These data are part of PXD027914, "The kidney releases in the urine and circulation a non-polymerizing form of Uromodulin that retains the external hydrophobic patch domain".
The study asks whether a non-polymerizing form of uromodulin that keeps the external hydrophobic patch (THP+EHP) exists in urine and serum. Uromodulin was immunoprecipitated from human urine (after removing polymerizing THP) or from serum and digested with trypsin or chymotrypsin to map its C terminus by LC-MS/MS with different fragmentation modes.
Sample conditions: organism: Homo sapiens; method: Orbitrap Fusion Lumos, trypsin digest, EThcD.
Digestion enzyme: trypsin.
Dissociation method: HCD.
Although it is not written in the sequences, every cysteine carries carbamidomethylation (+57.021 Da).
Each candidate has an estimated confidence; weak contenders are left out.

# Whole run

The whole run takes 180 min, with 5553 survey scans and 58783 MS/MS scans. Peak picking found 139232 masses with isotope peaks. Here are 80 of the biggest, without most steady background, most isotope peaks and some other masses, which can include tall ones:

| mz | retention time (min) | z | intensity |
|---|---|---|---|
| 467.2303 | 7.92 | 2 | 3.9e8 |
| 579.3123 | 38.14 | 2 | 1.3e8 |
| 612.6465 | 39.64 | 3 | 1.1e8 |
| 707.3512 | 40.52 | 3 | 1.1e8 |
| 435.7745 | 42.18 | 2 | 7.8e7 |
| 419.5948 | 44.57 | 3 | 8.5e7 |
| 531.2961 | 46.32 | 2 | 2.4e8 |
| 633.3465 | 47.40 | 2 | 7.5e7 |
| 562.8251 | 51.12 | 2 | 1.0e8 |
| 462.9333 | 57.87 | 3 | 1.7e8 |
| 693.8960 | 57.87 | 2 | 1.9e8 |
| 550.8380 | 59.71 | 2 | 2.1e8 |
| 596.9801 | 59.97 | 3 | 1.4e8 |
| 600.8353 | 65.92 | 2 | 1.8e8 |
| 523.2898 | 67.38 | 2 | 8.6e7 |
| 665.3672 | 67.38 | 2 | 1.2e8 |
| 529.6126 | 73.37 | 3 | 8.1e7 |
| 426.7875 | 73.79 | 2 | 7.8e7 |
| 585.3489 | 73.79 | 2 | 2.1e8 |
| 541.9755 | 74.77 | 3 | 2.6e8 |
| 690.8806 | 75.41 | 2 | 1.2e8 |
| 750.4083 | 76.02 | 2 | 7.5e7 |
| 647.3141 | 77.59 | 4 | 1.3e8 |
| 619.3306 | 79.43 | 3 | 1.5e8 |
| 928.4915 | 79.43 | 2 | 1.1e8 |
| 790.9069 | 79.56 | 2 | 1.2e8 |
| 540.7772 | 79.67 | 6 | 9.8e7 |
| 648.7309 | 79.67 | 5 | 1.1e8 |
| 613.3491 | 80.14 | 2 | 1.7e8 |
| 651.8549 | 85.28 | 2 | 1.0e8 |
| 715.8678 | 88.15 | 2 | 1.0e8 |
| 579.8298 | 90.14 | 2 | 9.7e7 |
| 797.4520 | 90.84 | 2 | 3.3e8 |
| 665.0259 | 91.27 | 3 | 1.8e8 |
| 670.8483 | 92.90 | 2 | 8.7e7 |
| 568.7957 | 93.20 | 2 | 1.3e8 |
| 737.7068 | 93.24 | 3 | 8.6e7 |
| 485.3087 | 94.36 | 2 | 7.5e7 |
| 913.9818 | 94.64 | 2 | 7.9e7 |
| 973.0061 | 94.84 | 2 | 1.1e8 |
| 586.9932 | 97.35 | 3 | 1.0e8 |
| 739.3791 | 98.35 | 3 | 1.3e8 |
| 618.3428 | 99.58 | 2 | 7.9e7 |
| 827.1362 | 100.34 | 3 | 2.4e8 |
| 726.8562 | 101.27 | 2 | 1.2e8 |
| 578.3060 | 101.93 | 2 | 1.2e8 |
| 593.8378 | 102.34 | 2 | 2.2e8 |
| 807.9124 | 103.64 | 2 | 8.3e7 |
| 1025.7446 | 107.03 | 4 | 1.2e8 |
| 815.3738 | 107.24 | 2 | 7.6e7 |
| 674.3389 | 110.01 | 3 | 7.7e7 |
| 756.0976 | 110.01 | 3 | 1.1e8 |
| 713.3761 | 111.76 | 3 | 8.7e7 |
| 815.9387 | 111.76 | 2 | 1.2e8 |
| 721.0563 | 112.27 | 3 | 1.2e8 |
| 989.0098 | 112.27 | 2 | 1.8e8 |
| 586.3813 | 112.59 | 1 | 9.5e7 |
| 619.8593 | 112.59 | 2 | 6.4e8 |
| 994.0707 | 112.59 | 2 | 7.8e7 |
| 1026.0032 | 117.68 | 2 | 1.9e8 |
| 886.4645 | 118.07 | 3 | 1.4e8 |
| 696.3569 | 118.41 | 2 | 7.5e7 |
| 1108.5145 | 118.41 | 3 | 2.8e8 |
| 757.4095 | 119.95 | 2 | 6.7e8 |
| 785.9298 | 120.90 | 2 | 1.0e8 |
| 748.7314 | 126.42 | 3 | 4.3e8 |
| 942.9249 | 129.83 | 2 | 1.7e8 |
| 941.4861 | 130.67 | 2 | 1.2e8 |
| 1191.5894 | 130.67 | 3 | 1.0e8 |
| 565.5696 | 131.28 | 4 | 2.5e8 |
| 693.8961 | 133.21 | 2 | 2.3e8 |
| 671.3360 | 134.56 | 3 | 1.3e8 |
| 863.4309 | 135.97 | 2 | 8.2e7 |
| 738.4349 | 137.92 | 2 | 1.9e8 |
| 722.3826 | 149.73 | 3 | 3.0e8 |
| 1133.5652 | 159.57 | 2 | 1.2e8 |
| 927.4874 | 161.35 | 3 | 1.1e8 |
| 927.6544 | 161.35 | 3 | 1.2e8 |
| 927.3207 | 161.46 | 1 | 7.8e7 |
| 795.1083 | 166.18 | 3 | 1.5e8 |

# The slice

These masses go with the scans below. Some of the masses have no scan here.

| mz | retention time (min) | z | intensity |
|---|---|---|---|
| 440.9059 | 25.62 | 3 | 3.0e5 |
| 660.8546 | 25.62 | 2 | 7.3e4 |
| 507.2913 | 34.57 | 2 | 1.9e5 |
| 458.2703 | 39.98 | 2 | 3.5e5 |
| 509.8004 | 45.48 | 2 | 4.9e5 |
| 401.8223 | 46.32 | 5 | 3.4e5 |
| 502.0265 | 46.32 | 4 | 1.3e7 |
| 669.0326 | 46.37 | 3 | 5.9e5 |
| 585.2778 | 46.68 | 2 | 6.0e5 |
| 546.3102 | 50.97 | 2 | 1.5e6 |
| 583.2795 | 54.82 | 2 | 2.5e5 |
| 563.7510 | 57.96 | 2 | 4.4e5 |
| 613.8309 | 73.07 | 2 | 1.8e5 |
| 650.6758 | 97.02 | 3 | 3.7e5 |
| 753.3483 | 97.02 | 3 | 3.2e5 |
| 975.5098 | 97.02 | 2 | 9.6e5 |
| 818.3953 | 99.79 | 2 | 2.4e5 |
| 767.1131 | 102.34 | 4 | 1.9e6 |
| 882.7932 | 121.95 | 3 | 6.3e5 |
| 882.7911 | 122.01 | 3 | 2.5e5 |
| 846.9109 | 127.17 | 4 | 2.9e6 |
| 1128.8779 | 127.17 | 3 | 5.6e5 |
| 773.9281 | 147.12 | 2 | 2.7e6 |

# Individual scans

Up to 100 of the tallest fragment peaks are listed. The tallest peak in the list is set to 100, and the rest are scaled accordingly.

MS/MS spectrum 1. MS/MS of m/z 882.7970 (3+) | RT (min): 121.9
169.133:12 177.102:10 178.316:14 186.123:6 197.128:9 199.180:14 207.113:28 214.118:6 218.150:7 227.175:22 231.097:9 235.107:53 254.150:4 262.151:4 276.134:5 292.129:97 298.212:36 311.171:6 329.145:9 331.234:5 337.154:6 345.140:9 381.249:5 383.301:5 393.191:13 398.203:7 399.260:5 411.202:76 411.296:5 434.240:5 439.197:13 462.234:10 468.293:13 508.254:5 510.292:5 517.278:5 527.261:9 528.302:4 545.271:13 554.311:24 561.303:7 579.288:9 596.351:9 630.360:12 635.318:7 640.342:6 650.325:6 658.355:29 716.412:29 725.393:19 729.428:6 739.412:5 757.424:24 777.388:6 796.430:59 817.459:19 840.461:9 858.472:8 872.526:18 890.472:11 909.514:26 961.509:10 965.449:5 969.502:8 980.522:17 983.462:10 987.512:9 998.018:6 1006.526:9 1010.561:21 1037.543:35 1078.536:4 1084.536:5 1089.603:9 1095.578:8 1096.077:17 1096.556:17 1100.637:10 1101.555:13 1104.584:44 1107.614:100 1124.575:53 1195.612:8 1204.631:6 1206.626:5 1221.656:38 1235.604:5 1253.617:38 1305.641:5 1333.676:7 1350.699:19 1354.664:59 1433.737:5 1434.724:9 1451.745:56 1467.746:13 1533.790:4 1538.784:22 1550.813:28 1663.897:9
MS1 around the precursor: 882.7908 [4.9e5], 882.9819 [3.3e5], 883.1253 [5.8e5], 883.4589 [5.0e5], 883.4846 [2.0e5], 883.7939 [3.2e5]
Peak annotations: y2 (218.150), y3 (331.234), y4 (468.293), y5 (596.351), y6 (725.393), y7 (796.430), y8 (909.514), y9 (1010.561), y10 (1107.614), y10 2+ (554.311), y11 (1221.656), y12 (1350.699), y13 (1451.745), y14 (1550.813), y15 (1663.897), y19 2+ (1006.526), y21 2+ (1104.584), y23 2+ (1206.626), b2 (235.107), b3 (292.129), b4 (439.197), b6 (635.318), b10 (983.462), b12 (1195.612), y10-H2O (1089.603), y11-NH3 (1204.631), y12-NH3 (1333.676), y13-H2O (1433.737), y13-NH3 (1434.724), y14-NH3 (1533.790), y18-NH3 2+ (969.502), y19-NH3 2+ (998.018), y21-H2O 2+ (1095.578), y21-NH3 2+ (1096.077), b10-H2O (965.449), b11-H2O (1078.536), a2 (207.113), a4 (411.202), int PV-CO (169.133), int PV (197.128), int VGG (214.118), int TE (231.097), int PVG (254.150), int AGF (276.134), int PVGG (311.171), int AEQ (329.145), int TEN (345.140), int PVGGS (398.203), int EQHL (508.254), int PVGGSF (545.271)
Plausible peptides:
1) YAGFPVGGSFLVTENPTIAEQHLAK	toss-up
2) YAGFPVGGSFLVTENPTLAEQHLAK	long shot

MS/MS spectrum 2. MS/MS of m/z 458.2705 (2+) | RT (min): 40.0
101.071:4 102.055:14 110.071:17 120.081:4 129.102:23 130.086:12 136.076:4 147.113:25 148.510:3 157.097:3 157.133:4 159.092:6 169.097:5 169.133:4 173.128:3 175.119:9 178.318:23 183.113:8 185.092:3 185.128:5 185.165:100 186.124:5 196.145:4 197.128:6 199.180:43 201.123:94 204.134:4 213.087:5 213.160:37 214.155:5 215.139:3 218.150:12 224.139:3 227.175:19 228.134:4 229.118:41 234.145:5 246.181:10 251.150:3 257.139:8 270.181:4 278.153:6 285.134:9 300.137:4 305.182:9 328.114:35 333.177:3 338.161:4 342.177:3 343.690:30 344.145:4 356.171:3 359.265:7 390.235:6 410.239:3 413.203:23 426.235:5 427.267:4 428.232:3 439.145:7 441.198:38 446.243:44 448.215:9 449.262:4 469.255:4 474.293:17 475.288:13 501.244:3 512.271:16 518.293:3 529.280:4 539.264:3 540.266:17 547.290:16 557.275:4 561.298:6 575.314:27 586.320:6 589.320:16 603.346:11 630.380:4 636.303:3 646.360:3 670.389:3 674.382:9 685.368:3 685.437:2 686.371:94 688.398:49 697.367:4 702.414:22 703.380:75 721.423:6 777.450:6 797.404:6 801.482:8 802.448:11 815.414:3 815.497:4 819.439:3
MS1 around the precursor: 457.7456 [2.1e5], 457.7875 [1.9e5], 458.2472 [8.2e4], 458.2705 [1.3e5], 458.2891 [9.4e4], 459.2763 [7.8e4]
Peak annotations: y1 (147.113), y2 (278.153), y4 (446.243), y5 (547.290), y6 (646.360), y7 (703.380), y8 (802.448), b2 (213.160), b3 (270.181), y1-H2O (129.102), y1-NH3 (130.086), y4-H2O (428.232), y5-H2O (529.280), y7-H2O (685.368), a2 (185.165), precursor-H2O 2+ (449.262), int PAM (300.137)
Plausible peptides:
1) LVGVTPAMK	near certain
Another precursor seems to contribute: LLLGQGVSK (2+), giving b2 (227.175), y2 (234.145), y4 (390.235), y5 (518.293), y6 (575.314), y7 (688.398), y8 (801.482)

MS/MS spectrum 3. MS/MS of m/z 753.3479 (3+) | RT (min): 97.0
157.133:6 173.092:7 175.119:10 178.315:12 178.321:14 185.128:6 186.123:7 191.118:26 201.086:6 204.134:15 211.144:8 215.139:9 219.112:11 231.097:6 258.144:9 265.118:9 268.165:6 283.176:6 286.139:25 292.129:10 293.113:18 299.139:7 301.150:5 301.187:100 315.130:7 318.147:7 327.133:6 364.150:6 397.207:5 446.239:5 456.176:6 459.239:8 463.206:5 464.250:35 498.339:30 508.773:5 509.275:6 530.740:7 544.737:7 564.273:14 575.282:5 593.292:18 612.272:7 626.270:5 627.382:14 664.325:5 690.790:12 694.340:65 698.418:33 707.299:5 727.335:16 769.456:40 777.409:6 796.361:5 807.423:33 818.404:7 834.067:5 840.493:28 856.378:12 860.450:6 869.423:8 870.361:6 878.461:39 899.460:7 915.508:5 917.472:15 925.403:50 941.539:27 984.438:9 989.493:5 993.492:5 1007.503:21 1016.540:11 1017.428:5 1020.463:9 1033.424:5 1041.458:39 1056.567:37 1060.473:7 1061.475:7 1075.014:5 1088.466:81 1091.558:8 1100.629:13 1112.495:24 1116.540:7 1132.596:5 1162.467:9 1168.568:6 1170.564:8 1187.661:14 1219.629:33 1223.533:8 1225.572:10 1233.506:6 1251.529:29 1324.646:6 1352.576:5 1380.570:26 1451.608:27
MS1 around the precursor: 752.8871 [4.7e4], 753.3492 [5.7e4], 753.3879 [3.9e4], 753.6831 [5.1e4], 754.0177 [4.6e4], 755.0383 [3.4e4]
Peak annotations: y2 (204.134), y3 (301.187), y4 (464.250), y5 (593.292), y6 (694.340), y7 (807.423), y8 (878.461), y9 (1007.503), y10 (1170.564), y16 2+ (1020.463), b2 (219.112), b6 (796.361), b7 (925.403), b7 2+ (463.206), b8 (1088.466), b8 2+ (544.737), b9 (1251.529), b9 2+ (626.270), b10 (1380.570), b10 2+ (690.790), b11 (1451.608), y2-H2O (186.123), y3-H2O (283.176), y4-H2O (446.239), y5-H2O (575.282), y8-H2O (860.450), y9-H2O (989.493), a2 (191.118), a8 (1060.473), a9 (1223.533), a10 (1352.576), int AL-CO (157.133), int EA-CO (173.092), int AL (185.128), int EA (201.086), int LT (215.139), int TE (231.097), int YE-CO (265.118), int YE (293.113), int YY-CO (299.139), int YY (327.133), int YEA (364.150), int YEY (456.176), a8 iso1 (1061.475)
Plausible peptides:
1) AFEERYEYYEALTEYPGK	near certain

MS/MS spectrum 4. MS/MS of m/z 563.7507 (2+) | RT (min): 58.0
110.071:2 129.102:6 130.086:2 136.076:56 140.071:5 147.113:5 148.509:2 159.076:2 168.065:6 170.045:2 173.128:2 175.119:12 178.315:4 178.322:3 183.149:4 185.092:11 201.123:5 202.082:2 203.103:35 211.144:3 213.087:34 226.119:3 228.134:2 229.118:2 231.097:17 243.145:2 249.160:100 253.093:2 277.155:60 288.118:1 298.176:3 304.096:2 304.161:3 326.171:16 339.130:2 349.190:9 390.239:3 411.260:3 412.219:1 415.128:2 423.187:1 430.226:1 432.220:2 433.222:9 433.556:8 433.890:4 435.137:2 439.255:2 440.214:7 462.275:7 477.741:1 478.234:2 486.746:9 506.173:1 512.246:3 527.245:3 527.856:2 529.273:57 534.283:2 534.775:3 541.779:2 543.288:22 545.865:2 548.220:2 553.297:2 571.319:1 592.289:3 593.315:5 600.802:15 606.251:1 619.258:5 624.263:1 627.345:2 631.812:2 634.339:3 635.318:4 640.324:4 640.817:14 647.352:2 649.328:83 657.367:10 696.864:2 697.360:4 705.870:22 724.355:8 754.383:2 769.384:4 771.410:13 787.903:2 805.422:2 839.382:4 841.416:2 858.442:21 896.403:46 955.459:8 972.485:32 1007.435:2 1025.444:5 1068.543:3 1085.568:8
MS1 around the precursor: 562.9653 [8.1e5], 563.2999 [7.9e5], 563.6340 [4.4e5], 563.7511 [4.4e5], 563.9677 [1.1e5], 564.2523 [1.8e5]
Peak annotations: y1 (147.113), y3 (349.190), y4 (462.275), y5 (593.315), y6 (724.355), y7 (839.382), y8 (896.403), y9 (1025.444), b2 (231.097), b3 (288.118), y1-H2O (129.102), y1-NH3 (130.086), y9-H2O (1007.435), b2-H2O (213.087), a2 (203.103)
Plausible peptides:
1) TEGDMMLAMK	near certain
Another precursor seems to contribute: LYLPDINSNKPQER (3+), giving y1 (175.119), b2 (277.155), y2 (304.161), b3 (390.239), y3 (432.220), y4 (529.273), y5 (657.367), y6 (771.410), y7 (858.442), y8 (972.485), y9 (1085.568)

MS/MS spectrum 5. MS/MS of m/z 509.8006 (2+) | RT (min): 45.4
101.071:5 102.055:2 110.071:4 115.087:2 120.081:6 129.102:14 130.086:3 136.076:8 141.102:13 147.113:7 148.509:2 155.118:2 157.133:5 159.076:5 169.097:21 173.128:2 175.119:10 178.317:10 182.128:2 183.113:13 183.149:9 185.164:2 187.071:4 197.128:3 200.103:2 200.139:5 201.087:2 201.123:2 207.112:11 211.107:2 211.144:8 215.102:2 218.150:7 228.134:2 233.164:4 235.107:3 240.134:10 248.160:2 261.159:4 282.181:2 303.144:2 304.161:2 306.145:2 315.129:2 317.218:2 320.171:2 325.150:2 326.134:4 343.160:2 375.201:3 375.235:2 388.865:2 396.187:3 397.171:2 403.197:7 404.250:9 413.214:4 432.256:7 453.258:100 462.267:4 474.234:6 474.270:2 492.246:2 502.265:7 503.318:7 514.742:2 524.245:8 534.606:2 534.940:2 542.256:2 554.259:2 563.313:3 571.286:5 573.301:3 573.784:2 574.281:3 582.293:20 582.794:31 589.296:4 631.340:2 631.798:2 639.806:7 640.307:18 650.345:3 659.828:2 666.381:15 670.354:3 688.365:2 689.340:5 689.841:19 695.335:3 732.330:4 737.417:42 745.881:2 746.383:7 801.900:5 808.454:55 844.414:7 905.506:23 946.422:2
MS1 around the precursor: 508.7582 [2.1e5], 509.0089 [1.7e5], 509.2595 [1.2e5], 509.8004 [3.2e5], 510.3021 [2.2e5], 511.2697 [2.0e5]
Peak annotations: y1 (147.113), y2 (218.150), y3 (317.218), y4 (404.250), y5 (503.318), y6 (666.381), y7 (737.417), y8 (808.454), y9 (905.506), y9 2+ (453.258), b2 (211.144), b3 (282.181), y1-H2O (129.102), y1-NH3 (130.086), y2-H2O (200.139), y2-NH3 (201.123), a2 (183.149), int PA-CO (141.102), int PA (169.097), int AY-CO (207.112), int AY (235.107), int PAA (240.134), int AAY (306.145), int PAAY (403.197), int PAAYV (502.265), int PAAYVS (589.296), immonium Y (136.076)
Plausible peptides:
1) IPAAYVSVAK	near certain
Another precursor seems to contribute: QVDAQIVDYRPAEDKER (4+), giving y1 (175.119), b2 (228.134), y2 (304.161), b3 (343.160), y3 (432.256), b5 (542.256), y7 (844.414)

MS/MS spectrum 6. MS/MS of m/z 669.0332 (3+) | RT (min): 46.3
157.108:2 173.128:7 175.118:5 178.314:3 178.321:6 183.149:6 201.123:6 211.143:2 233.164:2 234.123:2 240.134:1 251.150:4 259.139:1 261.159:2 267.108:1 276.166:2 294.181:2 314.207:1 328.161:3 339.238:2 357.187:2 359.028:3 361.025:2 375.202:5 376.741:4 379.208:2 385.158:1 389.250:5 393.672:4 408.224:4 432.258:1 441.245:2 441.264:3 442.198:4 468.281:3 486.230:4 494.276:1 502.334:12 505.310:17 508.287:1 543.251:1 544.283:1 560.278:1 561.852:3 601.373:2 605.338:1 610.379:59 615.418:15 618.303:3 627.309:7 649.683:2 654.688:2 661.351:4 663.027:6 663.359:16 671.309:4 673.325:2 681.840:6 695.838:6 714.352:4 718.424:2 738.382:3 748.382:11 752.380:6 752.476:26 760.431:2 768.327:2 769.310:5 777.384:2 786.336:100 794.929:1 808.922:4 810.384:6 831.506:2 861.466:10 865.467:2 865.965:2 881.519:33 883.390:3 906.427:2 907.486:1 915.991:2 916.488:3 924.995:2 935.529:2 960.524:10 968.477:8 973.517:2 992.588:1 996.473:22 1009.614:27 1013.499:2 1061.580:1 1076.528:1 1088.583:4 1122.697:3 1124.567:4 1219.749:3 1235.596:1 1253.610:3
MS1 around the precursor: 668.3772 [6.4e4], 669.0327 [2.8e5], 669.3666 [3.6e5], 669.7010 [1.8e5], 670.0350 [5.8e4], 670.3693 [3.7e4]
Peak annotations: y1 (175.118), y2 (276.166), y3 (389.250), y4 (502.334), y5 (615.418), y6 (752.476), y6 2+ (376.741), y7 (881.519), y7 2+ (441.264), y8 (1009.614), y8 2+ (505.310), y9 (1122.697), y9 2+ (561.852), y10 (1219.749), y10 2+ (610.379), y13 2+ (760.431), y16 2+ (924.995), b3 (357.187), b4 (486.230), b5 (543.251), b6 (671.309), b7 (786.336), b7 2+ (393.672), b8 (883.390), b8 2+ (442.198), b9 (996.473), b10 (1124.567), b11 (1253.610), b11 2+ (627.309), b12 2+ (695.838), b13 2+ (752.380), b14 2+ (808.922), b15 2+ (865.467), b16 2+ (915.991), y1-H2O (157.108), y2-NH3 (259.139), y7-H2O 2+ (432.258), y8-NH3 (992.588), y10-H2O 2+ (601.373), y16-NH3 2+ (916.488), b7-H2O (768.327), b7-NH3 (769.310), b7-NH3 2+ (385.158), b11-H2O (1235.596), b11-H2O 2+ (618.303), a9 (968.477), precursor-H2O 3+ (663.027), precursor-NH3 3+ (663.359), int PI-CO (183.149), int PI (211.143), int HL (251.150), int EH (267.108), int PIK (339.238), int PIKE (468.281), int IKEH (508.287), int PIKEH (605.338), int PIKEHL (718.424), b15 2+ iso1 (865.965)
Plausible peptides:
1) RAEEGQDPIKEHLLLTR	near certain

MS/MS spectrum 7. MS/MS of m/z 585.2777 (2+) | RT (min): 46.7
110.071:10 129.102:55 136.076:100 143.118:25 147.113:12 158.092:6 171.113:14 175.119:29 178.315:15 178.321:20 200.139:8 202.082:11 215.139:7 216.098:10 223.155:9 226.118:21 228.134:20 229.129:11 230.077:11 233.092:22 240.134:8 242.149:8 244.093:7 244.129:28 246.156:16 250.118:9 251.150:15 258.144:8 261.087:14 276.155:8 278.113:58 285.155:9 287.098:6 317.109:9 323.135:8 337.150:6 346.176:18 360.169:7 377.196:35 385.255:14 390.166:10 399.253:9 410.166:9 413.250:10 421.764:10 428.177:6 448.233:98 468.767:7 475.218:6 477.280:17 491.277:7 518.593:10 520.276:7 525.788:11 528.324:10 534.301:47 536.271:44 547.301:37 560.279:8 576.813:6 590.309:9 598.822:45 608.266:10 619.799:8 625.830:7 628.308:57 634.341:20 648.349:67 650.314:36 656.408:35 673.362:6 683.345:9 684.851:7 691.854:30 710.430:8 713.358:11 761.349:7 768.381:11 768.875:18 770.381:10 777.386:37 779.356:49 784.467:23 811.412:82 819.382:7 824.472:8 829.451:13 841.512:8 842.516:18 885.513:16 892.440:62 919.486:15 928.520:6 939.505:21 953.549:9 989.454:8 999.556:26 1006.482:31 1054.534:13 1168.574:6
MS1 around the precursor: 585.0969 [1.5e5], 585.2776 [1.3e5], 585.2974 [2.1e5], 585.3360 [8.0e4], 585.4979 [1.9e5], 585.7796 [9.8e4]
Peak annotations: y1 (147.113), y2 (276.155), y4 (536.271), y5 (650.314), y6 (779.356), y7 (892.440), y8 (1006.482), b2 (278.113), y1-H2O (129.102), y2-H2O (258.144), y6-H2O (761.349), y8-NH3 (989.454), b2-NH3 (261.087), a2 (250.118), int PYE (390.166), immonium Y (136.076)
Plausible peptides:
1) YNIENPYEK	near certain

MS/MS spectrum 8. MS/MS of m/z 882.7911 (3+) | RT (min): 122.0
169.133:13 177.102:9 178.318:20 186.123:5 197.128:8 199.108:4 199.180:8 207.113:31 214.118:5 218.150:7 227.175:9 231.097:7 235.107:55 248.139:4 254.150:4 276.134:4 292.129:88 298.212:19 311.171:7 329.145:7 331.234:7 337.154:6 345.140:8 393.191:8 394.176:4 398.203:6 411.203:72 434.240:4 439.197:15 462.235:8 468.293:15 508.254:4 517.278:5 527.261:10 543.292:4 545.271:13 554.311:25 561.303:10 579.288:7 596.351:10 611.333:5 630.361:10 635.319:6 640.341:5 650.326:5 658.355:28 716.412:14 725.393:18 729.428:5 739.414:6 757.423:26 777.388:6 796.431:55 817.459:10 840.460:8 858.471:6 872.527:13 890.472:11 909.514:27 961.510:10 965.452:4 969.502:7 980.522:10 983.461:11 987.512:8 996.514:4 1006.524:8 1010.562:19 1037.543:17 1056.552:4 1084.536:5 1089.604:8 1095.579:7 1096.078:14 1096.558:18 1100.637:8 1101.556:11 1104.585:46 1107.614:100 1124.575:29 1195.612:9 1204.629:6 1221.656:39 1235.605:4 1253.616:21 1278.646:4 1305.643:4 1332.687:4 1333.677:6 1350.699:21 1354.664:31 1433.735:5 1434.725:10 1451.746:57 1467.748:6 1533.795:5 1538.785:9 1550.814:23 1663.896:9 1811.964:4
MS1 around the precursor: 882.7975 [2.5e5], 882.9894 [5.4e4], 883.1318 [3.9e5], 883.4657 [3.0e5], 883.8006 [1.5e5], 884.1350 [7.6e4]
Peak annotations: y2 (218.150), y3 (331.234), y4 (468.293), y5 (596.351), y6 (725.393), y7 (796.431), y8 (909.514), y9 (1010.562), y10 (1107.614), y10 2+ (554.311), y11 (1221.656), y11 2+ (611.333), y12 (1350.699), y13 (1451.746), y14 (1550.814), y15 (1663.896), y19 2+ (1006.524), y21 2+ (1104.585), b2 (235.107), b3 (292.129), b4 (439.197), b6 (635.319), b10 (983.461), b12 (1195.612), y10-H2O (1089.604), y11-NH3 (1204.629), y12-H2O (1332.687), y12-NH3 (1333.677), y13-H2O (1433.735), y13-NH3 (1434.725), y14-NH3 (1533.795), y18-NH3 2+ (969.502), y21-H2O 2+ (1095.579), y21-NH3 2+ (1096.078), b10-H2O (965.452), b13-H2O (1278.646), a2 (207.113), a4 (411.203), int PV-CO (169.133), int PV (197.128), int PT (199.108), int VGG (214.118), int TE (231.097), int PVG (254.150), int AGF (276.134), int PVGG (311.171), int AEQ (329.145), int TEN (345.140), int PVGGS (398.203), int EQHL (508.254), int PVGGSF (545.271)
Plausible peptides:
1) YAGFPVGGSFLVTENPTIAEQHLAK	likely
2) YAGFPVGGSFLVTENPTLAEQHLAK	long shot

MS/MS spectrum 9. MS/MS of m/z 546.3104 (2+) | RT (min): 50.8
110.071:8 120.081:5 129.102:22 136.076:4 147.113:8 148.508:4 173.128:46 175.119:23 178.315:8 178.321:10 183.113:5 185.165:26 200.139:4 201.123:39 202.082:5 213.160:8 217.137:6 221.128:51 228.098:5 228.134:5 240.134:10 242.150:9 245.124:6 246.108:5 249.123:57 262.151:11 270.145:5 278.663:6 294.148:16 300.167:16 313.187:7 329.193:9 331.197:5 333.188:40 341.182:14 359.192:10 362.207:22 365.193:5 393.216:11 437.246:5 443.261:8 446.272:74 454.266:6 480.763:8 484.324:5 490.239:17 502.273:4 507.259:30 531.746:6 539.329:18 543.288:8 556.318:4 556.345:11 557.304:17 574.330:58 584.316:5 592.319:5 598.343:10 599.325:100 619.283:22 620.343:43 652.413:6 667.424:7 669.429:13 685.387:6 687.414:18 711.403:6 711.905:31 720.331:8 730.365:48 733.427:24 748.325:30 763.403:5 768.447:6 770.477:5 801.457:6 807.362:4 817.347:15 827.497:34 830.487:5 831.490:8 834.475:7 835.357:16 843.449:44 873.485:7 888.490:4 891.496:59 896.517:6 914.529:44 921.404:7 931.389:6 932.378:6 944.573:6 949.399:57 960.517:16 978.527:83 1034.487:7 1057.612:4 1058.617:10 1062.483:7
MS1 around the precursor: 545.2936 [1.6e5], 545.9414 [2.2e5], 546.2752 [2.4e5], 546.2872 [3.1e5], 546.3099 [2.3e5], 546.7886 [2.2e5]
Peak annotations: y1 (147.113), y2 (294.148), y3 (393.216), y4 (507.259), y5 (620.343), y6 (733.427), y7 (834.475), y8 (891.496), y9 (978.527), b2 (201.123), b4 (359.192), y1-H2O (129.102), y4-CH4SO (443.261), y5-CH4SO (556.345), y6-CH4SO (669.429), y7-CH4SO (770.477), y8-CH4SO (827.497), y8-H2O (873.485), y8-H2O 2+ (437.246), y9-CH4SO (914.529), y9-H2O (960.517), y9-H2O 2+ (480.763), b2-H2O (183.113), b3-H2O (240.134), b4-H2O (341.182), b5-H2O (454.266), a2 (173.128), a4 (331.197), int SGT-H2O (228.098), int SGT (246.108)
Plausible peptides:
1) ISGTLLNVM[Oxidation]K	near certain

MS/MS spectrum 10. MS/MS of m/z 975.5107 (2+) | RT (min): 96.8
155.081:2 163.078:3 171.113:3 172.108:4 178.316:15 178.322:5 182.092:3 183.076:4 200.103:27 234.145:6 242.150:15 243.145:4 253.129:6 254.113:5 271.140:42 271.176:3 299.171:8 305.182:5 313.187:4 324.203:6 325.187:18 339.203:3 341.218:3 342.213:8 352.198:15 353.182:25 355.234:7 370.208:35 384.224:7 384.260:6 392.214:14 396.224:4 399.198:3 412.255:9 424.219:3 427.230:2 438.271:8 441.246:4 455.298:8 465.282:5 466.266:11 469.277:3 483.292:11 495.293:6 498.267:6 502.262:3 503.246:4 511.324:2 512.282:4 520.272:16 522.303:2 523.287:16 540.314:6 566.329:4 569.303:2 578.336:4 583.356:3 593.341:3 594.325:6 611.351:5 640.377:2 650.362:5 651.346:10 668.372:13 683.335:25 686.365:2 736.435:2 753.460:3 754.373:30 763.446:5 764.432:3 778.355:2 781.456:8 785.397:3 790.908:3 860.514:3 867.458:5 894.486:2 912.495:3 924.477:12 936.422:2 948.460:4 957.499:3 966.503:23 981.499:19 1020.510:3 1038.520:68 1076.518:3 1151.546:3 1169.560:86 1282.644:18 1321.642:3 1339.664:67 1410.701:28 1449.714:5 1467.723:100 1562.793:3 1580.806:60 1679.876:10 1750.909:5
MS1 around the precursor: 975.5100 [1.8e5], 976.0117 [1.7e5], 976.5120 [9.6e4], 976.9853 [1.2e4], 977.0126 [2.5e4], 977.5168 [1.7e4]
Peak annotations: y2 (234.145), y3 (305.182), y4 (392.214), y5 (520.272), y6 (683.335), y7 (754.373), y8 (867.458), y9 (924.477), y10 (981.499), y11 (1038.520), y12 (1169.560), y13 (1282.644), y14 (1339.664), y15 (1410.701), y16 (1467.723), y17 (1580.806), y17 2+ (790.908), y18 (1679.876), y19 (1750.909), b2 (200.103), b3 (271.140), b4 (370.208), b5 (483.292), b6 (540.314), b7 (611.351), b8 (668.372), b9 (781.456), b10 (912.495), y5-H2O (502.262), y5-NH3 (503.246), y11-H2O (1020.510), y12-H2O (1151.546), y16-H2O (1449.714), y17-H2O (1562.793), b2-H2O (182.092), b2-NH3 (183.076), b3-H2O (253.129), b3-NH3 (254.113), b4-H2O (352.198), b4-NH3 (353.182), b5-H2O (465.282), b5-NH3 (466.266), b6-H2O (522.303), b6-NH3 (523.287), b7-H2O (593.341), b7-NH3 (594.325), b8-H2O (650.362), b8-NH3 (651.346), b9-H2O (763.446), b9-NH3 (764.432), b10-H2O (894.486), a2 (172.108), a3 (243.145), a4 (342.213), a5 (455.298), a7 (583.356), a8 (640.377), a9 (753.460), precursor-H2O 2+ (966.503), int AV (171.113), int AAV (242.150), int LGAG (299.171), int AVLG (341.218), int AAVL (355.234)
Plausible peptides:
1) QAAVLGAGIMGGGIAYQSASK	near certain

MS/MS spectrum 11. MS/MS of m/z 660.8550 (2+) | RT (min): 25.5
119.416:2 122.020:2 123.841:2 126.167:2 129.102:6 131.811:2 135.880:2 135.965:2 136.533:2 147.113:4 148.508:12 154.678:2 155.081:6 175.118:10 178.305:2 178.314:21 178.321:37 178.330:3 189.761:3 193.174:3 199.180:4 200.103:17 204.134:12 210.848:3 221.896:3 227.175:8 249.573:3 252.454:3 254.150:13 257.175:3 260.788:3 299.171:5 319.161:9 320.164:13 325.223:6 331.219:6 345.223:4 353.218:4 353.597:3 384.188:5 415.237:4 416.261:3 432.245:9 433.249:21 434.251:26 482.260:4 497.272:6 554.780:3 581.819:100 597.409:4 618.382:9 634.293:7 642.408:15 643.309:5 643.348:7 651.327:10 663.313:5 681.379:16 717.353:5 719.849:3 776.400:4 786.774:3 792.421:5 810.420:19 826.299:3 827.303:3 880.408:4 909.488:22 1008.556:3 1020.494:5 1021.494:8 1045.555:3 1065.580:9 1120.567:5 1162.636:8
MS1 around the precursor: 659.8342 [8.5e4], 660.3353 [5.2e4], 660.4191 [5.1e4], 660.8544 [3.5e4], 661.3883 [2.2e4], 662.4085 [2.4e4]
Peak annotations: y1 (175.118), y3 (345.223), y4 (416.261), y6 (681.379), y7 (810.420), y8 (909.488), y9 (1008.556), y10 (1065.580), y11 (1162.636), y11 2+ (581.819), int PGV (254.150), int PGVV (353.218), int PGVVE (482.260)
Plausible peptides:
1) SAPGVVEHQALGR	near certain

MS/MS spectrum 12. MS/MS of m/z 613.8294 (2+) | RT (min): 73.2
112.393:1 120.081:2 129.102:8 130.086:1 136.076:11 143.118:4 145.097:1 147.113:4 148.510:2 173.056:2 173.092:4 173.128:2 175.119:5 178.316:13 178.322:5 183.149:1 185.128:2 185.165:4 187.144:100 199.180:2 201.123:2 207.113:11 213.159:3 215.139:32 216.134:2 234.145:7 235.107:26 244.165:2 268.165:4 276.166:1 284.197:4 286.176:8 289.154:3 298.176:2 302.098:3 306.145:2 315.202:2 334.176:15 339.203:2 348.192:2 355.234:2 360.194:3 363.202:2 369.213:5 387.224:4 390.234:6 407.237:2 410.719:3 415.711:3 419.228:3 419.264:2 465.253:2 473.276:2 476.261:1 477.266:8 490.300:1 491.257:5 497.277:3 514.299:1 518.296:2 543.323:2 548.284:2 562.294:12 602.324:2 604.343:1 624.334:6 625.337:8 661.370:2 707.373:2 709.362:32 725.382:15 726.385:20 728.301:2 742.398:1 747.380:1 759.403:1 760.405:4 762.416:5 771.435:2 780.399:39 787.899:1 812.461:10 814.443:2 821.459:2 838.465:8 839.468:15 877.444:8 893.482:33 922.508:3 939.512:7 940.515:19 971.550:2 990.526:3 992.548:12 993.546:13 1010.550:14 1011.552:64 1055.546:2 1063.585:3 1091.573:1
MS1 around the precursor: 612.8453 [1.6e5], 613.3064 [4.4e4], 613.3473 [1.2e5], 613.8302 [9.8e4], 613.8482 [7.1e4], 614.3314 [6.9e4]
Peak annotations: y1 (175.119), y2 (276.166), y4 (491.257), y5 (562.294), y6 (709.362), y7 (780.399), y8 (893.482), y9 (992.548), y10 (1063.585), b2 (235.107), b3 (334.176), b5 (518.296), a2 (207.113), a5 (490.300), int AVL (284.197), int FAS (306.145), int AVLA (355.234), immonium F (120.081), immonium Y (136.076), y9 iso1 (993.546)
Plausible peptides:
1) YAVLAFASQTR	near certain
Another precursor seems to contribute: TIATLTFSGVSK (2+), giving y1 (147.113), b2 (215.139), y2 (234.145), b3 (286.176), b4 (387.224), y4 (390.234), y5 (477.266), y6 (624.334), y7 (725.382), y8 (838.465), y9 (939.512), y10 (1010.550)

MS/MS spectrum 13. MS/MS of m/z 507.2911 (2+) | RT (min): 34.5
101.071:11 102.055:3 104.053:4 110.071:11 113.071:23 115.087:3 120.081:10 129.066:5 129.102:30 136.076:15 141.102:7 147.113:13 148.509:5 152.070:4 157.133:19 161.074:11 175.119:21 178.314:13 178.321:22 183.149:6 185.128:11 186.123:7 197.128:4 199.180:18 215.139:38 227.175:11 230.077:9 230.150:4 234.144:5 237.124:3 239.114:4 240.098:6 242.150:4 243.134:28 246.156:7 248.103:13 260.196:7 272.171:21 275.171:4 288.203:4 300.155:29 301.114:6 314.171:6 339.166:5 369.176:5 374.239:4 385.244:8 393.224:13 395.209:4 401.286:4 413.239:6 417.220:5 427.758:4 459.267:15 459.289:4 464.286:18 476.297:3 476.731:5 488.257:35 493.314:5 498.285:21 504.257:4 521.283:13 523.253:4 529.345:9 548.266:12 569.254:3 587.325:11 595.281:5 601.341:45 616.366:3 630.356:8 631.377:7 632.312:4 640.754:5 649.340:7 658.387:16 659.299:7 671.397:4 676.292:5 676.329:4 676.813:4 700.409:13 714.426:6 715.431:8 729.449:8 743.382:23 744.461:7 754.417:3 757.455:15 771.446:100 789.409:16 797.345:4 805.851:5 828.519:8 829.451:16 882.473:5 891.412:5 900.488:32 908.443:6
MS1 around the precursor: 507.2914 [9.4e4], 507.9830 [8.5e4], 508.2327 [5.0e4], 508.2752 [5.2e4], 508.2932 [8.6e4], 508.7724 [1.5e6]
Peak annotations: y1 (175.119), y3 (417.220), y4 (488.257), y5 (601.341), y6 (714.426), y7 (771.446), y8 (900.488), b2 (243.134), b3 (300.155), b4 (413.239), y7-NH3 (754.417), y8-H2O (882.473), a2 (215.139), a4 (385.244), precursor-H2O 2+ (498.285), immonium Q (101.071), immonium E (102.055)
Plausible peptides:
1) IEGLIANQR	near certain
Another precursor seems to contribute: GMTKEEYGSHCVQQFAR (4+), giving y2 (246.156), y3 (393.224), y4 (521.283), y5 (649.340), b6 (676.292), y7 (908.443)

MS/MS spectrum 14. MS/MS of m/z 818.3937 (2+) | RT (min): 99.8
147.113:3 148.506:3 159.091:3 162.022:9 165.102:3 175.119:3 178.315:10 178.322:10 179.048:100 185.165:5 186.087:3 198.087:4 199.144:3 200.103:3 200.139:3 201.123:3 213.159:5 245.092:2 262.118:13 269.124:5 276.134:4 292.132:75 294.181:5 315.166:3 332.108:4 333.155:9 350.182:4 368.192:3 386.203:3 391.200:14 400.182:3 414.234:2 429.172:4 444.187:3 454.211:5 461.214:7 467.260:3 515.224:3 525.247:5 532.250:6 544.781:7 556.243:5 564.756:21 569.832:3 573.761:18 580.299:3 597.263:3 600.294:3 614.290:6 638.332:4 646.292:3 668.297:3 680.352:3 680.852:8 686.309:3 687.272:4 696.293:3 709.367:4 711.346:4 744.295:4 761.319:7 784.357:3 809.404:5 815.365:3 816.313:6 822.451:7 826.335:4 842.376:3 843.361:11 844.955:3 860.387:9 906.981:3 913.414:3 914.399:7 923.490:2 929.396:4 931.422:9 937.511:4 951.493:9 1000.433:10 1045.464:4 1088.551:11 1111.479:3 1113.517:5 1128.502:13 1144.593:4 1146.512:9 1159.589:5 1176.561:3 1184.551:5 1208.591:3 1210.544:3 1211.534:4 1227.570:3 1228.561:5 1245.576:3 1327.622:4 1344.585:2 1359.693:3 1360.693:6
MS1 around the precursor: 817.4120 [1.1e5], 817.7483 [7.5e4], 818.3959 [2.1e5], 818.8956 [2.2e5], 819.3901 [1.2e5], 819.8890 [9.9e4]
Peak annotations: y1 (179.048), y2 (292.132), y3 (391.200), b2 (262.118), b3 (333.155), b4 (461.214), b5 (532.250), b6 (646.292), b7 (761.319), b8 (860.387), b9 (931.422), b10 (1045.464), b11 (1146.512), b12 (1245.576), b2-NH3 (245.092), b4-NH3 (444.187), b5-NH3 (515.224), b7-NH3 (744.295), b8-H2O (842.376), b8-NH3 (843.361), b9-H2O (913.414), b9-NH3 (914.399), b11-H2O (1128.502), b12-H2O (1227.570), b12-NH3 (1228.561), b13-NH3 (1327.622), int VL-CO (185.165), int NA (186.087), int VV (199.144), int AQ (200.103), int TV (201.123), int VL (213.159), int NTV (315.166), int VANT (386.203), int ANDV (400.182), int NTVV (414.234), int QAND (429.172)
Plausible peptides:
1) FNAQANDVANTVVLC	near certain

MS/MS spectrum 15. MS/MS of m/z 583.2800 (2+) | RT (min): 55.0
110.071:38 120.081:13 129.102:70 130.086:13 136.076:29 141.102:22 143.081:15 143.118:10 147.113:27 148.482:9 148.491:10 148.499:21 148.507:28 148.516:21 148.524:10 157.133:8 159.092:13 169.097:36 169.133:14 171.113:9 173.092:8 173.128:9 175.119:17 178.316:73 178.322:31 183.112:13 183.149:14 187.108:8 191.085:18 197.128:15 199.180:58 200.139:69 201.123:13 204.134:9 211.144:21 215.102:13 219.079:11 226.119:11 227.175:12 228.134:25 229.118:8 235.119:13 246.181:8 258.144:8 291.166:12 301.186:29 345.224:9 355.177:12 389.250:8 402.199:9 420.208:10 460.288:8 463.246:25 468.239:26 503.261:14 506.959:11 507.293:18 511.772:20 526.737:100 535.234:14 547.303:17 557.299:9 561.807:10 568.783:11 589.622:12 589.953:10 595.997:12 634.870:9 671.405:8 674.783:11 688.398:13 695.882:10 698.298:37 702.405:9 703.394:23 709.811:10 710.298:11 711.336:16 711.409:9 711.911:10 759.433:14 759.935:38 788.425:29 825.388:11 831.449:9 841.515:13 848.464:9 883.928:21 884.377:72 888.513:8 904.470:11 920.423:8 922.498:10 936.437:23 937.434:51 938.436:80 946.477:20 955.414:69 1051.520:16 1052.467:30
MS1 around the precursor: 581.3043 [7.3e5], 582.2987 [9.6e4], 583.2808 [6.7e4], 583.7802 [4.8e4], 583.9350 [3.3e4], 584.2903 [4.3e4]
Peak annotations: y1 (147.113), y2 (204.134), y3 (291.166), y4 (420.208), y5 (535.234), y6 (698.298), y7 (884.377), y8 (955.414), y9 (1052.467), y9 2+ (526.737), b2 (211.144), y1-H2O (129.102), y1-NH3 (130.086), y2-NH3 (187.108), y4-H2O (402.199), a2 (183.149), int PAW (355.177), immonium Y (136.076), immonium W (159.092)
Plausible peptides:
1) IPAWYDESGK	near certain

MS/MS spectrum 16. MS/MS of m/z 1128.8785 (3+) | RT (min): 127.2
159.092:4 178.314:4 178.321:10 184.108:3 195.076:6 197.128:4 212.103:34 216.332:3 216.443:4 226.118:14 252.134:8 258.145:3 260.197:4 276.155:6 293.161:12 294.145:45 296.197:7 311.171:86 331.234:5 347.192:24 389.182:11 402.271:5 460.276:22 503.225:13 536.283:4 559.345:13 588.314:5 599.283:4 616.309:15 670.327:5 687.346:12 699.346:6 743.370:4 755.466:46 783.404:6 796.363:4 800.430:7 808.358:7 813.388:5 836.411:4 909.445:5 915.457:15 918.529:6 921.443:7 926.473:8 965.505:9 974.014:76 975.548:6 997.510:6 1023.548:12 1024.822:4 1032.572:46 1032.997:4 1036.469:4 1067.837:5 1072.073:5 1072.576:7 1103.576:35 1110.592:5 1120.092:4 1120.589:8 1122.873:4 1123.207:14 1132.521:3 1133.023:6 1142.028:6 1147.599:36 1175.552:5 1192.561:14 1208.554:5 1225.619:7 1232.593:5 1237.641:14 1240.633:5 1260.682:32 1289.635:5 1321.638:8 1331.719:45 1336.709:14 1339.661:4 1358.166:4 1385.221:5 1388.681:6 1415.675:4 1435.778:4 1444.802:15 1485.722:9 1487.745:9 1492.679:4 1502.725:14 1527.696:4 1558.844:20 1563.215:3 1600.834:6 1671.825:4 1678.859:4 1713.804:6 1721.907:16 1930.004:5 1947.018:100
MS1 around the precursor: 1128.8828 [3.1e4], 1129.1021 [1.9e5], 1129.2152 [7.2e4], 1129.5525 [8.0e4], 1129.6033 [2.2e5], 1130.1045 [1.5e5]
Peak annotations: y2 (260.197), y3 (331.234), y4 (402.271), y11 (1103.576), y12 (1240.633), y15 (1485.722), y15 2+ (743.370), y16 (1671.825), y16 2+ (836.411), y24 2+ (1232.593), b8 (808.358), b9 (921.443), b10 (1036.469), b12 (1208.554), b13 (1321.638), b17 (1713.804), b30 2+ (1527.696), b31 2+ (1563.215), b22-H2O 2+ (1132.521), b22-NH3 2+ (1133.023), precursor-H2O 3+ (1122.873), precursor-NH3 3+ (1123.207), immonium W (159.092)
Plausible peptides:
1) AIENGADHIDTAISSFAWGTSHPGTESMVAALK	very likely
Another precursor seems to contribute: NPVPQYNLALDGGYPVVIAEK (2+), giving b2 (212.103), y2 (276.155), b3 (311.171), y3 (347.192), y4 (460.276), b5 (536.283), y5 (559.345), b6 (699.346), y7 (755.466), b7 (813.388), y8 (918.529), b8 (926.473), y9 (975.548), b9 (997.510), y10 (1032.572), b10 (1110.592), y11 (1147.599), b11 (1225.619), y12 (1260.682), y13 (1331.719), b13 (1339.661), y14 (1444.802), b14 (1502.725), y15 (1558.844), y16 (1721.907), y18 (1947.018)

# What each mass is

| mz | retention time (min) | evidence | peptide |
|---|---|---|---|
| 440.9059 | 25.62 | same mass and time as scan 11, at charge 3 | SAPGVVEHQALGR |
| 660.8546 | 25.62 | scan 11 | SAPGVVEHQALGR |
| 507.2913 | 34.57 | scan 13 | IEGLIANQR |
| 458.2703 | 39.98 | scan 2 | LVGVTPAMK |
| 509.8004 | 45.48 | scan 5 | IPAAYVSVAK |
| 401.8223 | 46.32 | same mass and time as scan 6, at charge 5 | RAEEGQDPIKEHLLLTR |
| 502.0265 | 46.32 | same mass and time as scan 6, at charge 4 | RAEEGQDPIKEHLLLTR |
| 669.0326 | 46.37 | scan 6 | RAEEGQDPIKEHLLLTR |
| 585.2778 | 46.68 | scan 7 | YNIENPYEK |
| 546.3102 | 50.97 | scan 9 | ISGTLLNVM[Oxidation]K |
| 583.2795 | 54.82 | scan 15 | IPAWYDESGK |
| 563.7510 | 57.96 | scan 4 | TEGDMMLAMK |
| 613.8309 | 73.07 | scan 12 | YAVLAFASQTR |
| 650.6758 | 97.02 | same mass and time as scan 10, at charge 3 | QAAVLGAGIMGGGIAYQSASK |
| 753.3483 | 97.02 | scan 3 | AFEERYEYYEALTEYPGK |
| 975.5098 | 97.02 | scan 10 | QAAVLGAGIMGGGIAYQSASK |
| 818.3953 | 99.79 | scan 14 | FNAQANDVANTVVLC |
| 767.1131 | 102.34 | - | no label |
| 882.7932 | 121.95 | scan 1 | YAGFPVGGSFLVTENPTIAEQHLAK (I or L uncertain) |
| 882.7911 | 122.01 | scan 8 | YAGFPVGGSFLVTENPTIAEQHLAK (I or L uncertain) |
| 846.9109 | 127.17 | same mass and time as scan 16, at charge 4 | AIENGADHIDTAISSFAWGTSHPGTESMVAALK |
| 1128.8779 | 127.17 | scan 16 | AIENGADHIDTAISSFAWGTSHPGTESMVAALK |
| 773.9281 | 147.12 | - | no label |